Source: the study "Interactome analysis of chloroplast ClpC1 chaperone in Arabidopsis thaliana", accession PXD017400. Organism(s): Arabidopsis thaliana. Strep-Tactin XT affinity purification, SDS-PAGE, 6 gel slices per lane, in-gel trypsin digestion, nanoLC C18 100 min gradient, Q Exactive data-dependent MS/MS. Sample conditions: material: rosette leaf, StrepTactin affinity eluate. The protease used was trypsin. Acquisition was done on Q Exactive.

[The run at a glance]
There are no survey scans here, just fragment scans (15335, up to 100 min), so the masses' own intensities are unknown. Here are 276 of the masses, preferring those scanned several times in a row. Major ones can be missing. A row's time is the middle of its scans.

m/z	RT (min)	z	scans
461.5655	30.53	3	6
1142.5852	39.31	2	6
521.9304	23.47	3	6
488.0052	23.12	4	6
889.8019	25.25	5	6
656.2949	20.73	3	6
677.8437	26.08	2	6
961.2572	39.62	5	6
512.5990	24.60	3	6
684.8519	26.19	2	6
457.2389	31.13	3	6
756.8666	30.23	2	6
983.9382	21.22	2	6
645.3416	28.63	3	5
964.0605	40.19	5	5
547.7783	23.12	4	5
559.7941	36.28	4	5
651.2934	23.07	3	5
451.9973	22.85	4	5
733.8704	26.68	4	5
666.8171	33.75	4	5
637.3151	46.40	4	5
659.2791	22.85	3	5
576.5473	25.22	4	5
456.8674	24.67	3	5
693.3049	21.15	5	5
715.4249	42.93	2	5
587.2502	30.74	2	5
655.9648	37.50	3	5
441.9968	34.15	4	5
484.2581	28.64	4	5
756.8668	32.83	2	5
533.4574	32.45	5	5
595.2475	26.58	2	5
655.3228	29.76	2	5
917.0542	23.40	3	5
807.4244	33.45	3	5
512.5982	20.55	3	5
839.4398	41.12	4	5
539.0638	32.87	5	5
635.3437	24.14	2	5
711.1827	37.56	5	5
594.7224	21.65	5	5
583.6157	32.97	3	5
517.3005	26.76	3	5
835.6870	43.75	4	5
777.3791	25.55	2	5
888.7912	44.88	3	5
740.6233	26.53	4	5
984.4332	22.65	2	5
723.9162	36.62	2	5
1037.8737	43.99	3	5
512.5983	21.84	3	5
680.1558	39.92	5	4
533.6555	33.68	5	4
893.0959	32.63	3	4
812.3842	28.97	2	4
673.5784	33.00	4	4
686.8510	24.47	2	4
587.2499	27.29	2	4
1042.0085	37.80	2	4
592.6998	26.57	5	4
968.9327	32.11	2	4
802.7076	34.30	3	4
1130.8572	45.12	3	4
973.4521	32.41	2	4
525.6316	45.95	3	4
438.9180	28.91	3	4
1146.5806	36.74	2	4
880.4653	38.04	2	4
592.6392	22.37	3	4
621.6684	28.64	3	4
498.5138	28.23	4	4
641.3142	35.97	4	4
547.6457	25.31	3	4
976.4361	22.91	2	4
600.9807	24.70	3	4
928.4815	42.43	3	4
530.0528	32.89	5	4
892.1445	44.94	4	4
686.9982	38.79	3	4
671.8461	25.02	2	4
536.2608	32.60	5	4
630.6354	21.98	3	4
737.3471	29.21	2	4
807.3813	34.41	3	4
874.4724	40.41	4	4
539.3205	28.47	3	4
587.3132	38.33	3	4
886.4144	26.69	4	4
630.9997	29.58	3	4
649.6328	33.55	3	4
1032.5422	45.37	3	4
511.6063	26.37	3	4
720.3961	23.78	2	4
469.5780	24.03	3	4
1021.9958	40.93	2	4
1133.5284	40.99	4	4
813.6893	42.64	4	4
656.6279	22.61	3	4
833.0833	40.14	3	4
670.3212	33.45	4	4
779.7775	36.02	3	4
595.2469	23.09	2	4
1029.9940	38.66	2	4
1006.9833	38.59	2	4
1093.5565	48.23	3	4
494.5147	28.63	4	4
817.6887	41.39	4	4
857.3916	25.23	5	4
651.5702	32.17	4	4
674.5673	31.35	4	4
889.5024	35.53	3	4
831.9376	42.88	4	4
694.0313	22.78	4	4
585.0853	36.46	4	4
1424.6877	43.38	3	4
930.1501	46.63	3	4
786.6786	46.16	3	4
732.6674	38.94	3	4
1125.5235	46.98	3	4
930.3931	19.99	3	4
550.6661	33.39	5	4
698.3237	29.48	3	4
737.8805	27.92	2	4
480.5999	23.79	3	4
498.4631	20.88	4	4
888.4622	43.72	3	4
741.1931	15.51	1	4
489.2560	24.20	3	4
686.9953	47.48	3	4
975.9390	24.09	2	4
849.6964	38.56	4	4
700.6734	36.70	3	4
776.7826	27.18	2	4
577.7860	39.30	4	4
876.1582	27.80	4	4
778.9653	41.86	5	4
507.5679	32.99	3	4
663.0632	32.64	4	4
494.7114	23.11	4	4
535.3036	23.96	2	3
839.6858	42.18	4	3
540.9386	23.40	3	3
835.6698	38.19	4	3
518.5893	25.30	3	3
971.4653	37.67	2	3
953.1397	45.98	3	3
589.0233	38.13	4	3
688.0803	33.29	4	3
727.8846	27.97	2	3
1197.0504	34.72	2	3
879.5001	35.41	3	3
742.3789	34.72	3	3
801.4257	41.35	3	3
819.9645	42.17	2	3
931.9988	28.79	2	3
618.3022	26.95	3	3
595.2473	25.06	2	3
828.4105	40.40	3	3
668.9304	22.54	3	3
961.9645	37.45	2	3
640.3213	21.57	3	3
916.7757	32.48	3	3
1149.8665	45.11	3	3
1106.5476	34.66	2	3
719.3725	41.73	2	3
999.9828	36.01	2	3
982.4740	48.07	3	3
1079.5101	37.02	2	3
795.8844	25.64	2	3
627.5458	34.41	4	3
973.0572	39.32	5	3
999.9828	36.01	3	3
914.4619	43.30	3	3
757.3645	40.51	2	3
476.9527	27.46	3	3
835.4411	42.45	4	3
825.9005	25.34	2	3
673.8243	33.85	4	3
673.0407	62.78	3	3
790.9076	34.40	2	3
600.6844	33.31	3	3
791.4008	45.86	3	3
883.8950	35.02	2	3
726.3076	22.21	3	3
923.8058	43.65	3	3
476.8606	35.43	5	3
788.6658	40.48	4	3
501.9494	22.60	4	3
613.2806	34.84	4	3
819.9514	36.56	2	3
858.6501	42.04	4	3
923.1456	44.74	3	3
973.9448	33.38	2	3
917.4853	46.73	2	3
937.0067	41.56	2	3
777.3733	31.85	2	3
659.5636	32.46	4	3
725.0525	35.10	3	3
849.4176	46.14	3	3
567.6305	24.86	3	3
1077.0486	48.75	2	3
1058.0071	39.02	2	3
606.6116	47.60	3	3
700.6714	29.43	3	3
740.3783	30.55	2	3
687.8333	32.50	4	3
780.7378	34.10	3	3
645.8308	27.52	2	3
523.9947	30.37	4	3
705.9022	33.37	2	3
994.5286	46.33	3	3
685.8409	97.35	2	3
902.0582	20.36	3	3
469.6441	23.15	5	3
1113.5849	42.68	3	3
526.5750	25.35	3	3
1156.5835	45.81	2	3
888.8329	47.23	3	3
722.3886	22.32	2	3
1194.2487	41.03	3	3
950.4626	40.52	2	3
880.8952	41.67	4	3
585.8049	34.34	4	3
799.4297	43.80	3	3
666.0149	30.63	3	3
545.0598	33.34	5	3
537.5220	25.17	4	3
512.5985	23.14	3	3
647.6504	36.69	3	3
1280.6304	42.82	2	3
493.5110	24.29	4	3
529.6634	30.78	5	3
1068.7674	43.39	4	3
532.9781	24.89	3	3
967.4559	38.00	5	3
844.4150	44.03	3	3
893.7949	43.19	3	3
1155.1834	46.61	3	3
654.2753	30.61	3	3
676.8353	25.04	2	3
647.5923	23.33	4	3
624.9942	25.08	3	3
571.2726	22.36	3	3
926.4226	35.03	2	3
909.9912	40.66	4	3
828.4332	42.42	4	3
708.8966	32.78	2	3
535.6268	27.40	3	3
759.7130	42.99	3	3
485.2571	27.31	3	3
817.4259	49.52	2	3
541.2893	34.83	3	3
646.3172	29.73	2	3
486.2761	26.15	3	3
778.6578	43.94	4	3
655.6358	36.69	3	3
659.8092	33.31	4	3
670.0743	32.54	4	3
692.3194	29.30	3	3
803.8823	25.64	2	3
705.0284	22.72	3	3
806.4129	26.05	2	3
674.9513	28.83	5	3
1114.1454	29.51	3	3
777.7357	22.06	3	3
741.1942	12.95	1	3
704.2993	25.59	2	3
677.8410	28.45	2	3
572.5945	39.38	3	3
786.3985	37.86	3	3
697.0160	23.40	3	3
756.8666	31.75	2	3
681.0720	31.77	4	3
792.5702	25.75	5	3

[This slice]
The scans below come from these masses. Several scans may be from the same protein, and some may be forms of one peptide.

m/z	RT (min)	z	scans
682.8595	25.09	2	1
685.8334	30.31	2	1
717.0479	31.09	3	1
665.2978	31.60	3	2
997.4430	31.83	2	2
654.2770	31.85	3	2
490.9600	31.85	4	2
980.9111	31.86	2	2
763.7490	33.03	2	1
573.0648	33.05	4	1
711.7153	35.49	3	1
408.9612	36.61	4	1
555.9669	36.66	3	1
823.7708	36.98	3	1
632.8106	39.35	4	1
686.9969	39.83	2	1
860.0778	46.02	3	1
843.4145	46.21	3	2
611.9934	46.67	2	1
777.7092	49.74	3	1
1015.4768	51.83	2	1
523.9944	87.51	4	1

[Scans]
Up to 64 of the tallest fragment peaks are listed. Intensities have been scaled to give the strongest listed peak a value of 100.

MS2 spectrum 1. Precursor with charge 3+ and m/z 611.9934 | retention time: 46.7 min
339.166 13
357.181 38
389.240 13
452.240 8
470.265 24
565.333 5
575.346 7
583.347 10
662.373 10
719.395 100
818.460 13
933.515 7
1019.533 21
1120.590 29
Fragment assignments: 389.240: y(3) +IEK | 575.346: y(5) +SV | 662.373: y(6) +S | 719.395: y(7) +G | 818.460: y(8) +V | 1019.533: y(10) +SN | 1120.590: y(11) +T | 357.181: b(3) +(fo)-NTL | 470.265: b(4) +L | 583.347: b(5) +I | 339.166: b(3)-H2O | 565.333: b(5)-H2O
First choice: (fo)-NTLLIMTSNVGSSVIEK (90%)
From: Chaperone protein ClpC1, chloroplastic (CLPC1, Q9FI56) (or a close relative)

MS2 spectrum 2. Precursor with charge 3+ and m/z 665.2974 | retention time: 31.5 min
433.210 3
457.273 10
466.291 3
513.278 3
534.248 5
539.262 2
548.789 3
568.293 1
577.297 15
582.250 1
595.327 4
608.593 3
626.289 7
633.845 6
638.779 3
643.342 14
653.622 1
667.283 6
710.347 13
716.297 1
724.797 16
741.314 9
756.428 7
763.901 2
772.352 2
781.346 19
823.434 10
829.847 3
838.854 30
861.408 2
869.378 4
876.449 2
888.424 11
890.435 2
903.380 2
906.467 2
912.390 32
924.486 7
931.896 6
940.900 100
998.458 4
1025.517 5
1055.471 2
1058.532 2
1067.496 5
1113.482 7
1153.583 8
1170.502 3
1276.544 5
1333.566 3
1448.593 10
Fragment assignments: 539.262: y(4) | 626.289: y(5) +S | 741.314: y(6) +D | 998.458: y(8) +EK | 1113.482: y(9) +D | 1276.544: y(10) +Y | 638.779: y(10)²⁺ | 1448.593: y(11) +D(cam) | 724.797: y(11)²⁺ | 781.346: y(12)²⁺ +L | 838.854: y(13)²⁺ +D | 912.390: y(14)²⁺ +F | 608.593: y(14)³⁺ | 940.900: y(15)²⁺ +G | 433.210: b(4) | 716.297: y(11)-NH3²⁺ | 829.847: y(13)-H2O²⁺ | 903.380: y(14)-H2O²⁺ | 931.896: y(15)-H2O²⁺
First choice: IGFDLD(cam)YDEKDSSYNR (25%); or IGFDLDYDEK(cam)DSSYNR (25%); or IGFDLDYD(cam)EKDSSYNR (10%); or IGFDLDYDE(cam)KDSSYNR (10%)
From: Chaperone protein ClpC1, chloroplastic (CLPC1, Q9FI56), if the peptide is right

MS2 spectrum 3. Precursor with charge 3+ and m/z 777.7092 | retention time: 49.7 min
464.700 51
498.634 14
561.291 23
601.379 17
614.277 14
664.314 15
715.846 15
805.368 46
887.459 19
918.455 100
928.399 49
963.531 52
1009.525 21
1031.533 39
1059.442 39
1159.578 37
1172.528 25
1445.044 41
Fragment assignments: 561.291: y(5) | 805.368: y(7) +ED | 918.455: y(8) +L | 1031.533: y(9) +I | 1159.578: y(10) +Q | 928.399: b(8) | 464.700: b(8)²⁺ | 1059.442: b(9) +M | 1172.528: b(10) +L
First choice: AHPDVFNM(ox)MLQILEDGRLTD (80%); or AHP(ox)DVFNMMLQILEDGRLTD (5%)
From: Chaperone protein ClpC1, chloroplastic (CLPC1, Q9FI56) (or a close relative)

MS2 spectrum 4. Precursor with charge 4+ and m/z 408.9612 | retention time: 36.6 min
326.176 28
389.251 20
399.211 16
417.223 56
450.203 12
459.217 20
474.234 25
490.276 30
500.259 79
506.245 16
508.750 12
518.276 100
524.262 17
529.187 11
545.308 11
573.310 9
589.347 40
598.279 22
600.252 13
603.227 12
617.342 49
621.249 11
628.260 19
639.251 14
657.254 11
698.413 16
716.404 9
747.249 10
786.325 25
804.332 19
Fragment assignments: 657.254: y(5) | 804.332: y(6) +F | 459.217: y(7)²⁺ +L | 508.750: y(8)²⁺ +V | 417.223: b(3) +RPY | 518.276: b(4) +T | 617.342: b(5) +V | 716.404: b(6) +V | 639.251: y(5)-H2O | 786.325: y(6)-H2O | 450.203: y(7)-H2O²⁺ | 399.211: b(3)-H2O | 500.259: b(4)-H2O | 490.276: a(4) | 589.347: a(5) | 529.187: int. LFD(al)E
First choice: RPYTVVLFDEIEK, carrying an aluminium ion in place of three protons (+23.958 Da) at an undetermined site (90%)
From: Chaperone protein ClpC1, chloroplastic (CLPC1, Q9FI56)

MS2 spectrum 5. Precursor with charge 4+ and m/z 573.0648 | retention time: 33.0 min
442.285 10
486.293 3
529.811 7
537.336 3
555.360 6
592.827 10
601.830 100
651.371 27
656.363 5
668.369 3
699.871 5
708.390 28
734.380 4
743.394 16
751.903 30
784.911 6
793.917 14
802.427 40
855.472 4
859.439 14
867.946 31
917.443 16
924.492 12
Fragment assignments: 486.293: y(8)²⁺ | 529.811: y(9)²⁺ +S | 601.830: y(11)²⁺ +GS | 651.371: y(12)²⁺ +V | 708.390: y(13)²⁺ +N | 751.903: y(14)²⁺ +S | 802.427: y(15)²⁺ +T | 867.946: y(16)²⁺ +M | 924.492: y(17)²⁺ +I | 555.360: b(5) | 855.472: y(7)-NH3 | 592.827: y(11)-H2O²⁺ | 699.871: y(13)-NH3²⁺ | 743.394: y(14)-NH3²⁺ | 793.917: y(15)-NH3²⁺ | 859.439: y(16)-NH3²⁺ | 537.336: b(5)-H2O | 668.369: b(6)-H2O
First choice: NTLLIMTSNVGSSVIEK(cam)GGRR (30%); or NTLLIMTSNVGSSVIE(cam)KGGRR (10%)
From: Chaperone protein ClpC1, chloroplastic (CLPC1, Q9FI56) (or a close relative), if the peptide is right

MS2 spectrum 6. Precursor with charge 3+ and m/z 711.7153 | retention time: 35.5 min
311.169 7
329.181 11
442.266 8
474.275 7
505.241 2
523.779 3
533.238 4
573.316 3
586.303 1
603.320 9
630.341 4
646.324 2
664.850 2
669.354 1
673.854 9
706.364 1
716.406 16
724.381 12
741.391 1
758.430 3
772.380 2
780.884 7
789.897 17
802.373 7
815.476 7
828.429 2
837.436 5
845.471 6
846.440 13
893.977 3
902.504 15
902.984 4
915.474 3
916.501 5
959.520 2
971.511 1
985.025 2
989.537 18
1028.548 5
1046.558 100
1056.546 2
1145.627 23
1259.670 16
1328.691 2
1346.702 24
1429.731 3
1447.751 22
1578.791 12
Fragment assignments: 474.275: y(4) | 603.320: y(5) +E | 716.406: y(6) +I | 815.476: y(7) +V | 902.504: y(8) +S | 989.537: y(9) +S | 1046.558: y(10) +G | 523.779: y(10)²⁺ | 1145.627: y(11) +V | 573.316: y(11)²⁺ | 1259.670: y(12) +N | 630.341: y(12)²⁺ | 1346.702: y(13) +S | 673.854: y(13)²⁺ | 1447.751: y(14) +T | 724.381: y(14)²⁺ | 1578.791: y(15) +M | 789.897: y(15)²⁺ | 846.440: y(16)²⁺ +I | 902.984: y(17)²⁺ +L | 959.520: y(18)²⁺ +L | 329.181: b(3) +NTL | 442.266: b(4) +L | 1028.548: y(10)-H2O | 1328.691: y(13)-H2O | 664.850: y(13)-H2O²⁺ | 1429.731: y(14)-H2O | 837.436: y(16)-H2O²⁺ | 893.977: y(17)-H2O²⁺ | 311.169: b(3)-H2O
First choice: NTLLIMTSNVGSSVIEK(cam)GGR (70%)
From: Chaperone protein ClpC1, chloroplastic (CLPC1, Q9FI56) (or a close relative), if the peptide is right

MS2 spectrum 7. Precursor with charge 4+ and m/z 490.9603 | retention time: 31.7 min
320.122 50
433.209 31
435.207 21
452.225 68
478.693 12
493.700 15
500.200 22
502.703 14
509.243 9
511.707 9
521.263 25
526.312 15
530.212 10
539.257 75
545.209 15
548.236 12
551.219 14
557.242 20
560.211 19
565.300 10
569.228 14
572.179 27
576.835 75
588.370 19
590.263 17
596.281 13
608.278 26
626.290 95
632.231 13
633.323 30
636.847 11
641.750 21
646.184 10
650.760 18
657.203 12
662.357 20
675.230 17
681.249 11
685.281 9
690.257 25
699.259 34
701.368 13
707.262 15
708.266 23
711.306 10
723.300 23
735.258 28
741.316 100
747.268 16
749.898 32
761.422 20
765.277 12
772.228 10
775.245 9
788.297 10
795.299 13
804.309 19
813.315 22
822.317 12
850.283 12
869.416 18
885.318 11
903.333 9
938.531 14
Fragment assignments: 452.225: y(3) +YNR | 539.257: y(4) +S | 626.290: y(5) +S | 741.316: y(6) +D | 869.416: y(7) +K | 435.207: y(7)²⁺ | 511.707: y(8)²⁺ +E(al) | 569.228: y(9)²⁺ +D | 650.760: y(10)²⁺ +Y | 708.266: y(11)²⁺ +D | 822.317: y(13)²⁺ +DL | 433.209: b(4) | 608.278: y(5)-H2O | 723.300: y(6)-H2O | 502.703: y(8)-H2O²⁺ | 560.211: y(9)-H2O²⁺ | 641.750: y(10)-H2O²⁺ | 699.259: y(11)-H2O²⁺ | 813.315: y(13)-H2O²⁺ | 320.122: int. GFD
First choice: IGFDLDYDEKDSSYNR plus an aluminium ion in place of three protons (+23.958 Da), site not determined (90%)
From: Chaperone protein ClpC1, chloroplastic (CLPC1, Q9FI56)

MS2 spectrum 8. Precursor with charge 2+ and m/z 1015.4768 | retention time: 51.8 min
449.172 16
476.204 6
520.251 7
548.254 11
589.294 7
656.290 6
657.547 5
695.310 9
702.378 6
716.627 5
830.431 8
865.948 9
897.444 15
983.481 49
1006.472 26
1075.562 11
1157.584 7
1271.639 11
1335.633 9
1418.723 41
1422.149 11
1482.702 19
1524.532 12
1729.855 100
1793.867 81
Fragment assignments: 476.204: y(4) | 589.294: y(5) +L | 702.378: y(6) +I | 830.431: y(7) +Q | 1335.633: y(11) | 1482.702: y(12) +F | 1793.867: y(15) +PDV | 897.444: y(15)²⁺ | 449.172: b(4) | 548.254: b(5) +V | 695.310: b(6) +F | 1271.639: y(11)-CH4SO | 1729.855: y(15)-CH4SO | 656.290: b(11)-NH3²⁺ | 520.251: a(5) | 983.481: parent-CH4SO²⁺ | 1006.472: parent-H2O²⁺
First choice: (fo)-AHPDVFNMM(ox)LQILEDGR (50%); or (fo)-AHPDVFNM(ox)MLQILEDGR (35%)
From: Chaperone protein ClpC1, chloroplastic (CLPC1, Q9FI56) (or a close relative)

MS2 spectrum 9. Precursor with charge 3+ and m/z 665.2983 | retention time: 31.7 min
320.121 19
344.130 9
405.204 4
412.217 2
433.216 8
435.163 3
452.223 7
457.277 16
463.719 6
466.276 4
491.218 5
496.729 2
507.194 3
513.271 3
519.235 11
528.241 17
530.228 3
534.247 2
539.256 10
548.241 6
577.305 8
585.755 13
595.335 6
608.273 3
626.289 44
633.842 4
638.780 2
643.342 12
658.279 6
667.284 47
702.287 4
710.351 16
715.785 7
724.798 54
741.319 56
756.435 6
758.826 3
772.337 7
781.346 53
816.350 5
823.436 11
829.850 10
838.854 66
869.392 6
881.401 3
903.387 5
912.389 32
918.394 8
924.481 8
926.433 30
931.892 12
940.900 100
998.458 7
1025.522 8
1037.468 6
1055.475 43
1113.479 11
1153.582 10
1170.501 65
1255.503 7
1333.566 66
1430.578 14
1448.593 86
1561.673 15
Compared with scan 7, the neutral mass is about 33.06 Da heavier. Shared peaks include scan 7's y(3), y(4), y(5) and y(6). Moved by the same mass, divided by the ion's charge: scan 7's y(8)²⁺ to 528.241, y(9)²⁺ to 585.755, y(10)²⁺ to 667.284, y(11)²⁺ to 724.798, y(13)²⁺ to 838.854.
Fragment assignments: 452.223: y(3) +YNR | 539.256: y(4) +S | 626.289: y(5) +S | 741.319: y(6) +D | 926.433: y(7) +K(cam) | 463.719: y(7)²⁺ | 1055.475: y(8) +E | 528.241: y(8)²⁺ | 1170.501: y(9) +D | 585.755: y(9)²⁺ | 1333.566: y(10) +Y | 667.284: y(10)²⁺ | 1448.593: y(11) +D | 724.798: y(11)²⁺ | 1561.673: y(12) +L | 781.346: y(12)²⁺ | 838.854: y(13)²⁺ +D | 912.389: y(14)²⁺ +F | 940.900: y(15)²⁺ +G | 608.273: y(5)-H2O | 1037.468: y(8)-H2O | 519.235: y(8)-H2O²⁺ | 658.279: y(10)-H2O²⁺ | 1430.578: y(11)-H2O | 772.337: y(12)-H2O²⁺ | 829.850: y(13)-H2O²⁺ | 903.387: y(14)-H2O²⁺ | 931.892: y(15)-H2O²⁺ | 320.121: int. GFD
First choice: IGFDLDYDEK(cam)DSSYNR (90%)
From: Chaperone protein ClpC1, chloroplastic (CLPC1, Q9FI56)

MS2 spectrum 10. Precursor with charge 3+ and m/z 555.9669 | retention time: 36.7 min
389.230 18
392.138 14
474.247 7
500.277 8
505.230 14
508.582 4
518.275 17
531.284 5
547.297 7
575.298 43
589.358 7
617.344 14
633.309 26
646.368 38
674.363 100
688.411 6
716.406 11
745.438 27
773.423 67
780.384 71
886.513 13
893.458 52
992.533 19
Fragment assignments: 518.275: y(4) | 633.309: y(5) +D | 780.384: y(6) +F | 893.458: y(7) +L | 992.533: y(8) +V | 474.247: b(3) +(cam)-RPY | 575.298: b(4) +T | 674.363: b(5) +V | 773.423: b(6) +V | 886.513: b(7) +L | 500.277: y(4)-H2O | 547.297: a(4) | 646.368: a(5) | 745.438: a(6) | 505.230: int. LFDE
First choice: (cam)-RPYTVVLFDEIEK (70%)
From: Chaperone protein ClpC1, chloroplastic (CLPC1, Q9FI56), if the peptide is right

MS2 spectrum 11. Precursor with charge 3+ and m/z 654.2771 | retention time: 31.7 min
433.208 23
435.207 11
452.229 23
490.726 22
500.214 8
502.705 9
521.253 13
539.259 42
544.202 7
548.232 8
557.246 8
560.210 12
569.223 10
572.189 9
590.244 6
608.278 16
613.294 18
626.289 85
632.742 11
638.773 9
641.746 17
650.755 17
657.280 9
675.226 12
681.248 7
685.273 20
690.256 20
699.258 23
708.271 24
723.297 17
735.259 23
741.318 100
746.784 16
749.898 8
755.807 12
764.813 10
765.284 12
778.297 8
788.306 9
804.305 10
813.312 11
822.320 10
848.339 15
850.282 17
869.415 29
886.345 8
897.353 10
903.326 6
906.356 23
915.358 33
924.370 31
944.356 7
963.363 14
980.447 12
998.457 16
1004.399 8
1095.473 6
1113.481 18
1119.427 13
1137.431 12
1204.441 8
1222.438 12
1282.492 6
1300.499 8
The same neutral mass and time as scan 7, whose y(5), y(6), y(7), y(7)²⁺, y(9)²⁺, y(10)²⁺, y(11)²⁺ and y(13)²⁺ recur. So it is probably the same peptide, although on its own this scan gives no match.
Fragment assignments: -
First choice: no reliable match

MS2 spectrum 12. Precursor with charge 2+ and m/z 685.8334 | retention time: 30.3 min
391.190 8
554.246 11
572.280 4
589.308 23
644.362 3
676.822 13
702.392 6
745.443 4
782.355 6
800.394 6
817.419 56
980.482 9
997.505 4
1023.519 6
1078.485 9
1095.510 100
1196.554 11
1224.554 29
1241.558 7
Fragment assignments: 554.246: y(4) | 782.355: y(6) +LD | 589.308: b(5) | 702.392: b(6) +L | 817.419: b(7) +D | 980.482: b(8) +Y | 1095.510: b(9) +D | 1224.554: b(10) +E | 1196.554: y(10)-H2O | 572.280: b(5)-NH3 | 800.394: b(7)-NH3 | 1078.485: b(9)-NH3 | 676.822: parent-H2O²⁺
First choice: RIGFDLDYDEK (99%)
From: Chaperone protein ClpC1, chloroplastic (CLPC1, Q9FI56)

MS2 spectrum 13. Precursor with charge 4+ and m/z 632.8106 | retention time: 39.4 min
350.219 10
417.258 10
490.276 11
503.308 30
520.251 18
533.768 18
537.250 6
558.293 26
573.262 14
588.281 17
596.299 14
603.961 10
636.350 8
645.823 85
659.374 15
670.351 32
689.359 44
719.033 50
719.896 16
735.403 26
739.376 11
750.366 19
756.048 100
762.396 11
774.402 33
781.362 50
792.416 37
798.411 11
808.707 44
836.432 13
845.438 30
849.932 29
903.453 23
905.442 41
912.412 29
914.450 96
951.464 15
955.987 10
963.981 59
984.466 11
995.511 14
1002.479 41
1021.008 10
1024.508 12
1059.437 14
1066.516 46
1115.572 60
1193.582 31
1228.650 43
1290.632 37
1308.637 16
Fragment assignments: 1002.479: y(9) | 1115.572: y(10) +L | 558.293: y(10)²⁺ | 1228.650: y(11) +I | 735.403: y(13)²⁺ +LQ | 520.251: b(5) | 781.362: b(7) +FN | 912.412: b(8) +M | 1059.437: b(9) +M(ox) | 984.466: y(9)-H2O | 670.351: y(12)-NH3²⁺
First choice: AHPDVFNMM(ox)LQILED(-h2o)GRLTDSK (10%); or AHPDVFNMM(ox)LQILEDGRLTD(-h2o)SK (10%); or AHPDVFNMM(ox)LQILEDGRLT(-h2o)DSK (5%); or AHPDVFNMM(ox)LQILE(-h2o)DGRLTDSK (5%)
From: Chaperone protein ClpC1, chloroplastic (CLPC1, Q9FI56) (or a close relative), if the peptide is right

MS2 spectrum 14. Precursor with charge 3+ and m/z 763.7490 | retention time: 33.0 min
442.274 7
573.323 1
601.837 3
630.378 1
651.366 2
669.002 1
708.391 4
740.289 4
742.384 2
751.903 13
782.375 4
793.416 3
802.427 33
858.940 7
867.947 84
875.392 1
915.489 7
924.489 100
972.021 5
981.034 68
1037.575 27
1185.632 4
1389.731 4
Fragment assignments: 630.378: y(5) | 573.323: y(10)²⁺ | 601.837: y(11)²⁺ +G | 651.366: y(12)²⁺ +V | 708.391: y(13)²⁺ +N | 751.903: y(14)²⁺ +S | 802.427: y(15)²⁺ +T | 867.947: y(16)²⁺ +M | 924.489: y(17)²⁺ +I | 981.034: y(18)²⁺ +L | 1037.575: y(19)²⁺ +L | 1185.632: y(11)-NH3 | 793.416: y(15)-H2O²⁺ | 858.940: y(16)-H2O²⁺ | 915.489: y(17)-H2O²⁺ | 972.021: y(18)-H2O²⁺
First choice: NTLLIMTSNVGSSVIEK(cam)GGRR (65%)
From: Chaperone protein ClpC1, chloroplastic (CLPC1, Q9FI56) (or a close relative), if the peptide is right

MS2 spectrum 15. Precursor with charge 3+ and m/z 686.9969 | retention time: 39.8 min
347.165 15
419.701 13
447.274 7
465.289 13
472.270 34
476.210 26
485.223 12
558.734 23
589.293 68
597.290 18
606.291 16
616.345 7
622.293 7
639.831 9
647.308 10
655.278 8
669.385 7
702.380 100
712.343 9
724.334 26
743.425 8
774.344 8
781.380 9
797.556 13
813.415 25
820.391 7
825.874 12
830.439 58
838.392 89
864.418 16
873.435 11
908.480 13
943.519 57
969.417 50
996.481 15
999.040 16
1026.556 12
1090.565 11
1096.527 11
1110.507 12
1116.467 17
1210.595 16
Fragment assignments: 347.165: y(3) +DGR | 476.210: y(4) +E | 589.293: y(5) +L | 702.380: y(6) +I | 830.439: y(7) +Q | 943.519: y(8) +L | 472.270: y(8)²⁺ | 1090.565: y(9) +M(ox) | 724.334: b(6) | 838.392: b(7) +N | 419.701: b(7)²⁺ | 969.417: b(8) +M | 485.223: b(8)²⁺ | 1116.467: b(9) +M(ox) | 558.734: b(9)²⁺ | 813.415: y(7)-NH3 | 1026.556: y(9)-CH4SO
First choice: AHPD(cam)VFNMM(ox)LQILEDGR (25%); or AH(cam)PDVFNMM(ox)LQILEDGR (20%); or (cam)-AHPDVFNMM(ox)LQILEDGR (15%)
From: Chaperone protein ClpC1, chloroplastic (CLPC1, Q9FI56) (or a close relative), if the peptide is right

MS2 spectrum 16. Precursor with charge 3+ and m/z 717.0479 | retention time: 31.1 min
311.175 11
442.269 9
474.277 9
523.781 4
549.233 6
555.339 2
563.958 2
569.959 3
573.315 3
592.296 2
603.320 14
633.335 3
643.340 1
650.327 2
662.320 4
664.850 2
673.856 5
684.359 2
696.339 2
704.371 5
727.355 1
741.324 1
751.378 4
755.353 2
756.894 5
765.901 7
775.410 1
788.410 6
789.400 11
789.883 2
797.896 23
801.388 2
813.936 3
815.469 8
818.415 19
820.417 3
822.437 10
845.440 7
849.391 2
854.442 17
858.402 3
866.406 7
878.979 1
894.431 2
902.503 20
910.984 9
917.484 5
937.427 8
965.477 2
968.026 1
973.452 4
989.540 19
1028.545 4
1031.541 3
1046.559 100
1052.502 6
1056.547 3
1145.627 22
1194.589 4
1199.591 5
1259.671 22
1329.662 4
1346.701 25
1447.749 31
Fragment assignments: 474.277: y(4) | 603.320: y(5) +E | 815.469: y(7) +VI | 902.503: y(8) +S | 989.540: y(9) +S | 1046.559: y(10) +G | 523.781: y(10)²⁺ | 1145.627: y(11) +V | 573.315: y(11)²⁺ | 1259.671: y(12) +N | 1346.701: y(13) +S | 673.856: y(13)²⁺ | 1447.749: y(14) +T | 797.896: y(15)²⁺ +M(ox) | 854.442: y(16)²⁺ +I | 910.984: y(17)²⁺ +L | 442.269: b(4) | 1028.545: y(10)-H2O | 1329.662: y(13)-NH3 | 664.850: y(13)-H2O²⁺ | 765.901: y(15)-CH4SO²⁺ | 822.437: y(16)-CH4SO²⁺ | 845.440: y(16)-H2O²⁺ | 878.979: y(17)-CH4SO²⁺ | 311.175: b(3)-H2O
First choice: NTLLIM(ox)TSNVGSSVIEK(cam)GGR (70%)
From: Chaperone protein ClpC1, chloroplastic (CLPC1, Q9FI56) (or a close relative), if the peptide is right

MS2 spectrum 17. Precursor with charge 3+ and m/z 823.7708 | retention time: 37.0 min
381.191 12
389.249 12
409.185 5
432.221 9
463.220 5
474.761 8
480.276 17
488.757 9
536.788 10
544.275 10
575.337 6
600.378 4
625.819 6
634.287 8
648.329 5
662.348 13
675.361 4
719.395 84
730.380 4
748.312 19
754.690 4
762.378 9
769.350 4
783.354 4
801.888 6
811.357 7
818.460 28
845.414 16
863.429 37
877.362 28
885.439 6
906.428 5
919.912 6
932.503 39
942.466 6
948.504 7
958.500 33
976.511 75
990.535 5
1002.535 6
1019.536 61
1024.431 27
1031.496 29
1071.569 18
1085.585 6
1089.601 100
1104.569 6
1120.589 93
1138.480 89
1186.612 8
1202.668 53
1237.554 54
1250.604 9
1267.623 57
Against scan 1, this peptide measures about 635.33 Da heavier. Recurring here: that scan's y(5), y(7), y(8), y(10) and y(11).
Fragment assignments: 575.337: y(5) | 719.395: y(7) +GS | 818.460: y(8) +V | 932.503: y(9) +N | 1019.536: y(10) +S | 1120.589: y(11) +T | 1267.623: y(12) +M(ox) | 463.220: b(4) | 648.329: b(5) +K(cam) | 762.378: b(6) +N | 863.429: b(7) +T | 432.221: b(7)²⁺ | 976.511: b(8) +L | 488.757: b(8)²⁺ | 1089.601: b(9) +L | 1202.668: b(10) +I | 675.361: b(11)²⁺ +M(ox) | 1250.604: y(12)-NH3 | 845.414: b(7)-H2O | 958.500: b(8)-H2O | 1071.569: b(9)-H2O | 536.788: b(9)-NH3²⁺
First choice: TVDFK(cam)NTLLIM(ox)TSNVGSSVIEK (60%); or TVD(cam)FKNTLLIM(ox)TSNVGSSVIEK (5%)
From: Chaperone protein ClpC1, chloroplastic (CLPC1, Q9FI56) (or a close relative), if the peptide is right

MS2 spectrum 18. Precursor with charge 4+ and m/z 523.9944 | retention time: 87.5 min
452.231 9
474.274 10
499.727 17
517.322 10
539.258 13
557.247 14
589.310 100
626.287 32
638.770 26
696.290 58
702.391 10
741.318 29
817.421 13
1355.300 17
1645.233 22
Against scan 9, this peptide measures about 99.08 Da heavier. Shared peaks include scan 9's y(3), y(4), y(5) and y(6).
Fragment assignments: 452.231: y(3) +YNR | 539.258: y(4) +S | 626.287: y(5) +S | 741.318: y(6) +D | 499.727: y(8)²⁺ +EK | 557.247: y(9)²⁺ +D | 638.770: y(10)²⁺ +Y | 696.290: y(11)²⁺ +D | 474.274: b(4) | 589.310: b(5) +D | 702.391: b(6) +L | 817.421: b(7) +D
First choice: RIGFDLDYDEKDSSYNR (99%)
From: Chaperone protein ClpC1, chloroplastic (CLPC1, Q9FI56)

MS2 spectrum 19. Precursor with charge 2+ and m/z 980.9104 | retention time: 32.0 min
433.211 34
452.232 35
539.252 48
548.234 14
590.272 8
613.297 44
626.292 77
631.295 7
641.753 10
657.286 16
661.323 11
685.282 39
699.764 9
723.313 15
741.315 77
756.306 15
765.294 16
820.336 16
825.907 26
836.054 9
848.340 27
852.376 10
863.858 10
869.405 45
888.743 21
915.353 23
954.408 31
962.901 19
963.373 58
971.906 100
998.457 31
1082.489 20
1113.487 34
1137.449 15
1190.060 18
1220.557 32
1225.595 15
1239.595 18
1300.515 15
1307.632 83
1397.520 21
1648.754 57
The same neutral mass as scan 7, at another charge and at about the same time. A modification may sit on another residue here, which would move the fragments between the two sites. Shared peaks include scan 7's b(4), y(3), y(4), y(5), y(6) and y(7).
Fragment assignments: 452.232: y(3) +YNR | 539.252: y(4) +S | 626.292: y(5) +S | 741.315: y(6) +D | 869.405: y(7) +K | 998.457: y(8) +E | 1137.449: y(9) +D(al) | 1300.515: y(10) +Y | 433.211: b(4) | 661.323: b(6) +LD | 963.373: b(8) +YD(al) | 723.313: y(6)-H2O | 852.376: y(7)-NH3 | 641.753: y(10)-H2O²⁺ | 1397.520: y(11)-H2O | 699.764: y(11)-NH3²⁺ | 756.306: y(12)-NH3²⁺ | 915.353: y(15)-H2O²⁺ | 971.906: parent-H2O²⁺
First choice: IGFDLDYDEKDSSYNR with an aluminium ion in place of three protons (+23.958 Da); the site is not settled (90%)
From: Chaperone protein ClpC1, chloroplastic (CLPC1, Q9FI56)

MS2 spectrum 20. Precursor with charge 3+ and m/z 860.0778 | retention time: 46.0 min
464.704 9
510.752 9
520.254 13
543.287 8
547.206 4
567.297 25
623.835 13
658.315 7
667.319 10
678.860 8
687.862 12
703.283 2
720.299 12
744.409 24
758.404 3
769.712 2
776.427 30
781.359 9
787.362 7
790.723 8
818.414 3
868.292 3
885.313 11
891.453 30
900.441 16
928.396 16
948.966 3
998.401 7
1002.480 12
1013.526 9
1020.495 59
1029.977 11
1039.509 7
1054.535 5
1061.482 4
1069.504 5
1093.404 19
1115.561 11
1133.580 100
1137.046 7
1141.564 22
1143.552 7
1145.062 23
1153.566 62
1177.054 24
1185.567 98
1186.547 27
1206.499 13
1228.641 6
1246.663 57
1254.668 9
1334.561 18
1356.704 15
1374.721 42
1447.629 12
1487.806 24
Fragment assignments: 776.427: y(7) | 891.453: y(8) +D | 1020.495: y(9) +E | 510.752: y(9)²⁺ | 1133.580: y(10) +L | 567.297: y(10)²⁺ | 1246.663: y(11) +I | 623.835: y(11)²⁺ | 1374.721: y(12) +Q | 687.862: y(12)²⁺ | 1487.806: y(13) +L | 744.409: y(13)²⁺ | 1137.046: y(19)²⁺ | 1185.567: y(20)²⁺ +P | 520.254: b(5) | 667.319: b(6) +F | 781.359: b(7) +N | 928.396: b(8) +M(ox) | 464.704: b(8)²⁺ | 1002.480: y(9)-H2O | 1115.561: y(10)-H2O | 1228.641: y(11)-H2O | 1356.704: y(12)-H2O | 678.860: y(12)-H2O²⁺ | 1153.566: y(20)-CH4SO²⁺ | 1177.054: y(20)-NH3²⁺ | 720.299: int. PDVFNM(ox)
First choice: AHPDVFNM(ox)M(diox)LQILEDGRLTDSK (90%)
From: Chaperone protein ClpC1, chloroplastic (CLPC1, Q9FI56) (or a close relative)

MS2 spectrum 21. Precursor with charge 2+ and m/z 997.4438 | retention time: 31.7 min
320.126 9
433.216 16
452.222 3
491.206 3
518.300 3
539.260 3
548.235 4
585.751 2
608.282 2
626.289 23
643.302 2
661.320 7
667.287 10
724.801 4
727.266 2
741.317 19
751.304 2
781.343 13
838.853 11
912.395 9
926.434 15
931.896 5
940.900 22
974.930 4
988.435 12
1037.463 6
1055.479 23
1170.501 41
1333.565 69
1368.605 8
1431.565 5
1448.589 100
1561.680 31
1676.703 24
Same neutral mass as scan 9, at another charge and at about the same time. Shared peaks include scan 9's y(10)²⁺, y(11), y(11)²⁺, y(12), y(12)²⁺, y(13)²⁺, y(14)²⁺ and y(15)²⁺.
Fragment assignments: 452.222: y(3) +YNR | 539.260: y(4) +S | 626.289: y(5) +S | 741.317: y(6) +D | 926.434: y(7) +K(cam) | 1055.479: y(8) +E | 1170.501: y(9) +D | 585.751: y(9)²⁺ | 1333.565: y(10) +Y | 667.287: y(10)²⁺ | 1448.589: y(11) +D | 724.801: y(11)²⁺ | 1561.680: y(12) +L | 781.343: y(12)²⁺ | 1676.703: y(13) +D | 838.853: y(13)²⁺ | 912.395: y(14)²⁺ +F | 940.900: y(15)²⁺ +G | 661.320: b(6) | 1368.605: b(11) | 608.282: y(5)-H2O | 1037.463: y(8)-H2O | 1431.565: y(11)-NH3 | 931.896: y(15)-H2O²⁺ | 643.302: b(6)-H2O | 988.435: parent-H2O²⁺ | 320.126: int. GFD
First choice: IGFDLDYDEK(cam)DSSYNR (75%)
From: Chaperone protein ClpC1, chloroplastic (CLPC1, Q9FI56), if the peptide is right

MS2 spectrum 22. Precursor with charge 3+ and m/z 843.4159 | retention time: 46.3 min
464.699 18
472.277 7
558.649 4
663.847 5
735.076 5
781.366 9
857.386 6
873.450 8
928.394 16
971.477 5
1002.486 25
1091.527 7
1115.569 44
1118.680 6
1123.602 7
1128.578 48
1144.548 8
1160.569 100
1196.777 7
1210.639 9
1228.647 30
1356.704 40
Fragment assignments: 873.450: y(8) | 1002.486: y(9) +E | 1115.569: y(10) +L | 1228.647: y(11) +I | 1356.704: y(12) +Q | 1160.569: y(20)²⁺ | 781.366: b(7) | 928.394: b(8) +M(ox) | 464.699: b(8)²⁺ | 1210.639: y(11)-H2O
First choice: AHPDVFNM(ox)MLQILED(-h2o)GRLTDSK (15%); or AHPDVFNM(ox)MLQILEDGRLTD(-h2o)SK (10%); or AHPDVFNM(ox)MLQILEDGRLT(-h2o)DSK (10%)
From: Chaperone protein ClpC1, chloroplastic (CLPC1, Q9FI56) (or a close relative), if the peptide is right

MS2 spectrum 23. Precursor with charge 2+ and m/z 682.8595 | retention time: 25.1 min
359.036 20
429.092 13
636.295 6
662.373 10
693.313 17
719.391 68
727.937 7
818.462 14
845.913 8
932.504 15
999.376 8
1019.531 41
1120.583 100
Compared with scan 1, this peptide measures about 469.25 Da lighter. Recurring here: scan 1's y(6), y(7), y(8), y(10) and y(11).
Fragment assignments: 662.373: y(6) | 719.391: y(7) +G | 818.462: y(8) +V | 932.504: y(9) +N | 1019.531: y(10) +S | 1120.583: y(11) +T
First choice: IMTSNVGSSVIEK (99%)
From: Chaperone protein ClpC1, chloroplastic (CLPC1, Q9FI56) (or a close relative)

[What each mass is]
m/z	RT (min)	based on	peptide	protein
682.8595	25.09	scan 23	IMTSNVGSSVIEK	CLPC1 (or a close relative)
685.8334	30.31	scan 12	RIGFDLDYDEK	CLPC1
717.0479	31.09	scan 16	NTLLIM(ox)TSNVGSSVIEK(cam)GGR (uncertain)	CLPC1 (or a close relative), if the peptide is right
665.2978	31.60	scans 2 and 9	IGFDLDYDEK(cam)DSSYNR	CLPC1
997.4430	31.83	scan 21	IGFDLDYDEK(cam)DSSYNR (uncertain)	CLPC1, if the peptide is right
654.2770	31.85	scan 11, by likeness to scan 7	IGFDLDYDEKDSSYNR + an aluminium ion in place of three protons (+23.958 Da) (site open)	CLPC1
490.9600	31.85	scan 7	IGFDLDYDEKDSSYNR with an aluminium ion in place of three protons (+23.958 Da) (unlocalised)	CLPC1
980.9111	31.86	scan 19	IGFDLDYDEKDSSYNR with an aluminium ion in place of three protons (+23.958 Da) (unlocalised)	CLPC1
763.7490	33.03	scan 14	NTLLIMTSNVGSSVIEK(cam)GGRR (uncertain)	CLPC1 (or a close relative), if the peptide is right
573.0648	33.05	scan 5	NTLLIMTSNVGSSVIEK(cam)GGRR (only a guess)	CLPC1 (or a close relative), if the peptide is right
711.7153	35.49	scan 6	NTLLIMTSNVGSSVIEK(cam)GGR (uncertain)	CLPC1 (or a close relative), if the peptide is right
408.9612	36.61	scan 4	RPYTVVLFDEIEK, carrying an aluminium ion in place of three protons (+23.958 Da) at an undetermined site	CLPC1
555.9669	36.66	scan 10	(cam)-RPYTVVLFDEIEK (uncertain)	CLPC1, if the peptide is right
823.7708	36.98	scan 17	TVDFK(cam)NTLLIM(ox)TSNVGSSVIEK (uncertain)	CLPC1 (or a close relative), if the peptide is right
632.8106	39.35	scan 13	AHPDVFNMM(ox)LQILED(-h2o)GRLTDSK (only a guess)	CLPC1 (or a close relative), if the peptide is right
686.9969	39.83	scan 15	AHPD(cam)VFNMM(ox)LQILEDGR (only a guess)	CLPC1 (or a close relative), if the peptide is right
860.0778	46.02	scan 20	AHPDVFNM(ox)M(diox)LQILEDGRLTDSK	CLPC1 (or a close relative)
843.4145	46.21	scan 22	AHPDVFNM(ox)MLQILED(-h2o)GRLTDSK (only a guess)	CLPC1 (or a close relative), if the peptide is right
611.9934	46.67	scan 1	(fo)-NTLLIMTSNVGSSVIEK	CLPC1 (or a close relative)
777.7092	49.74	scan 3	AHPDVFNM(ox)MLQILEDGRLTD (site uncertain)	CLPC1 (or a close relative)
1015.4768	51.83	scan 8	(fo)-AHPDVFNMM(ox)LQILEDGR (site uncertain)	CLPC1 (or a close relative)
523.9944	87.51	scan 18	RIGFDLDYDEKDSSYNR	CLPC1

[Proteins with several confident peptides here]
- Scans 1, 3, 4, 7, 8, 9, 12, 18, 19, 20 and 23: 9 peptides of Chaperone protein ClpC1, chloroplastic (CLPC1, Q9FI56). These scans cover residues 709-743, 751-767 and 771-787 of its 929 residues. 5 of the peptides could also come from a close relative. Scans 2, 5, 6, 10, 13, 14, 15, 16, 17, 21 and 22 may belong here too.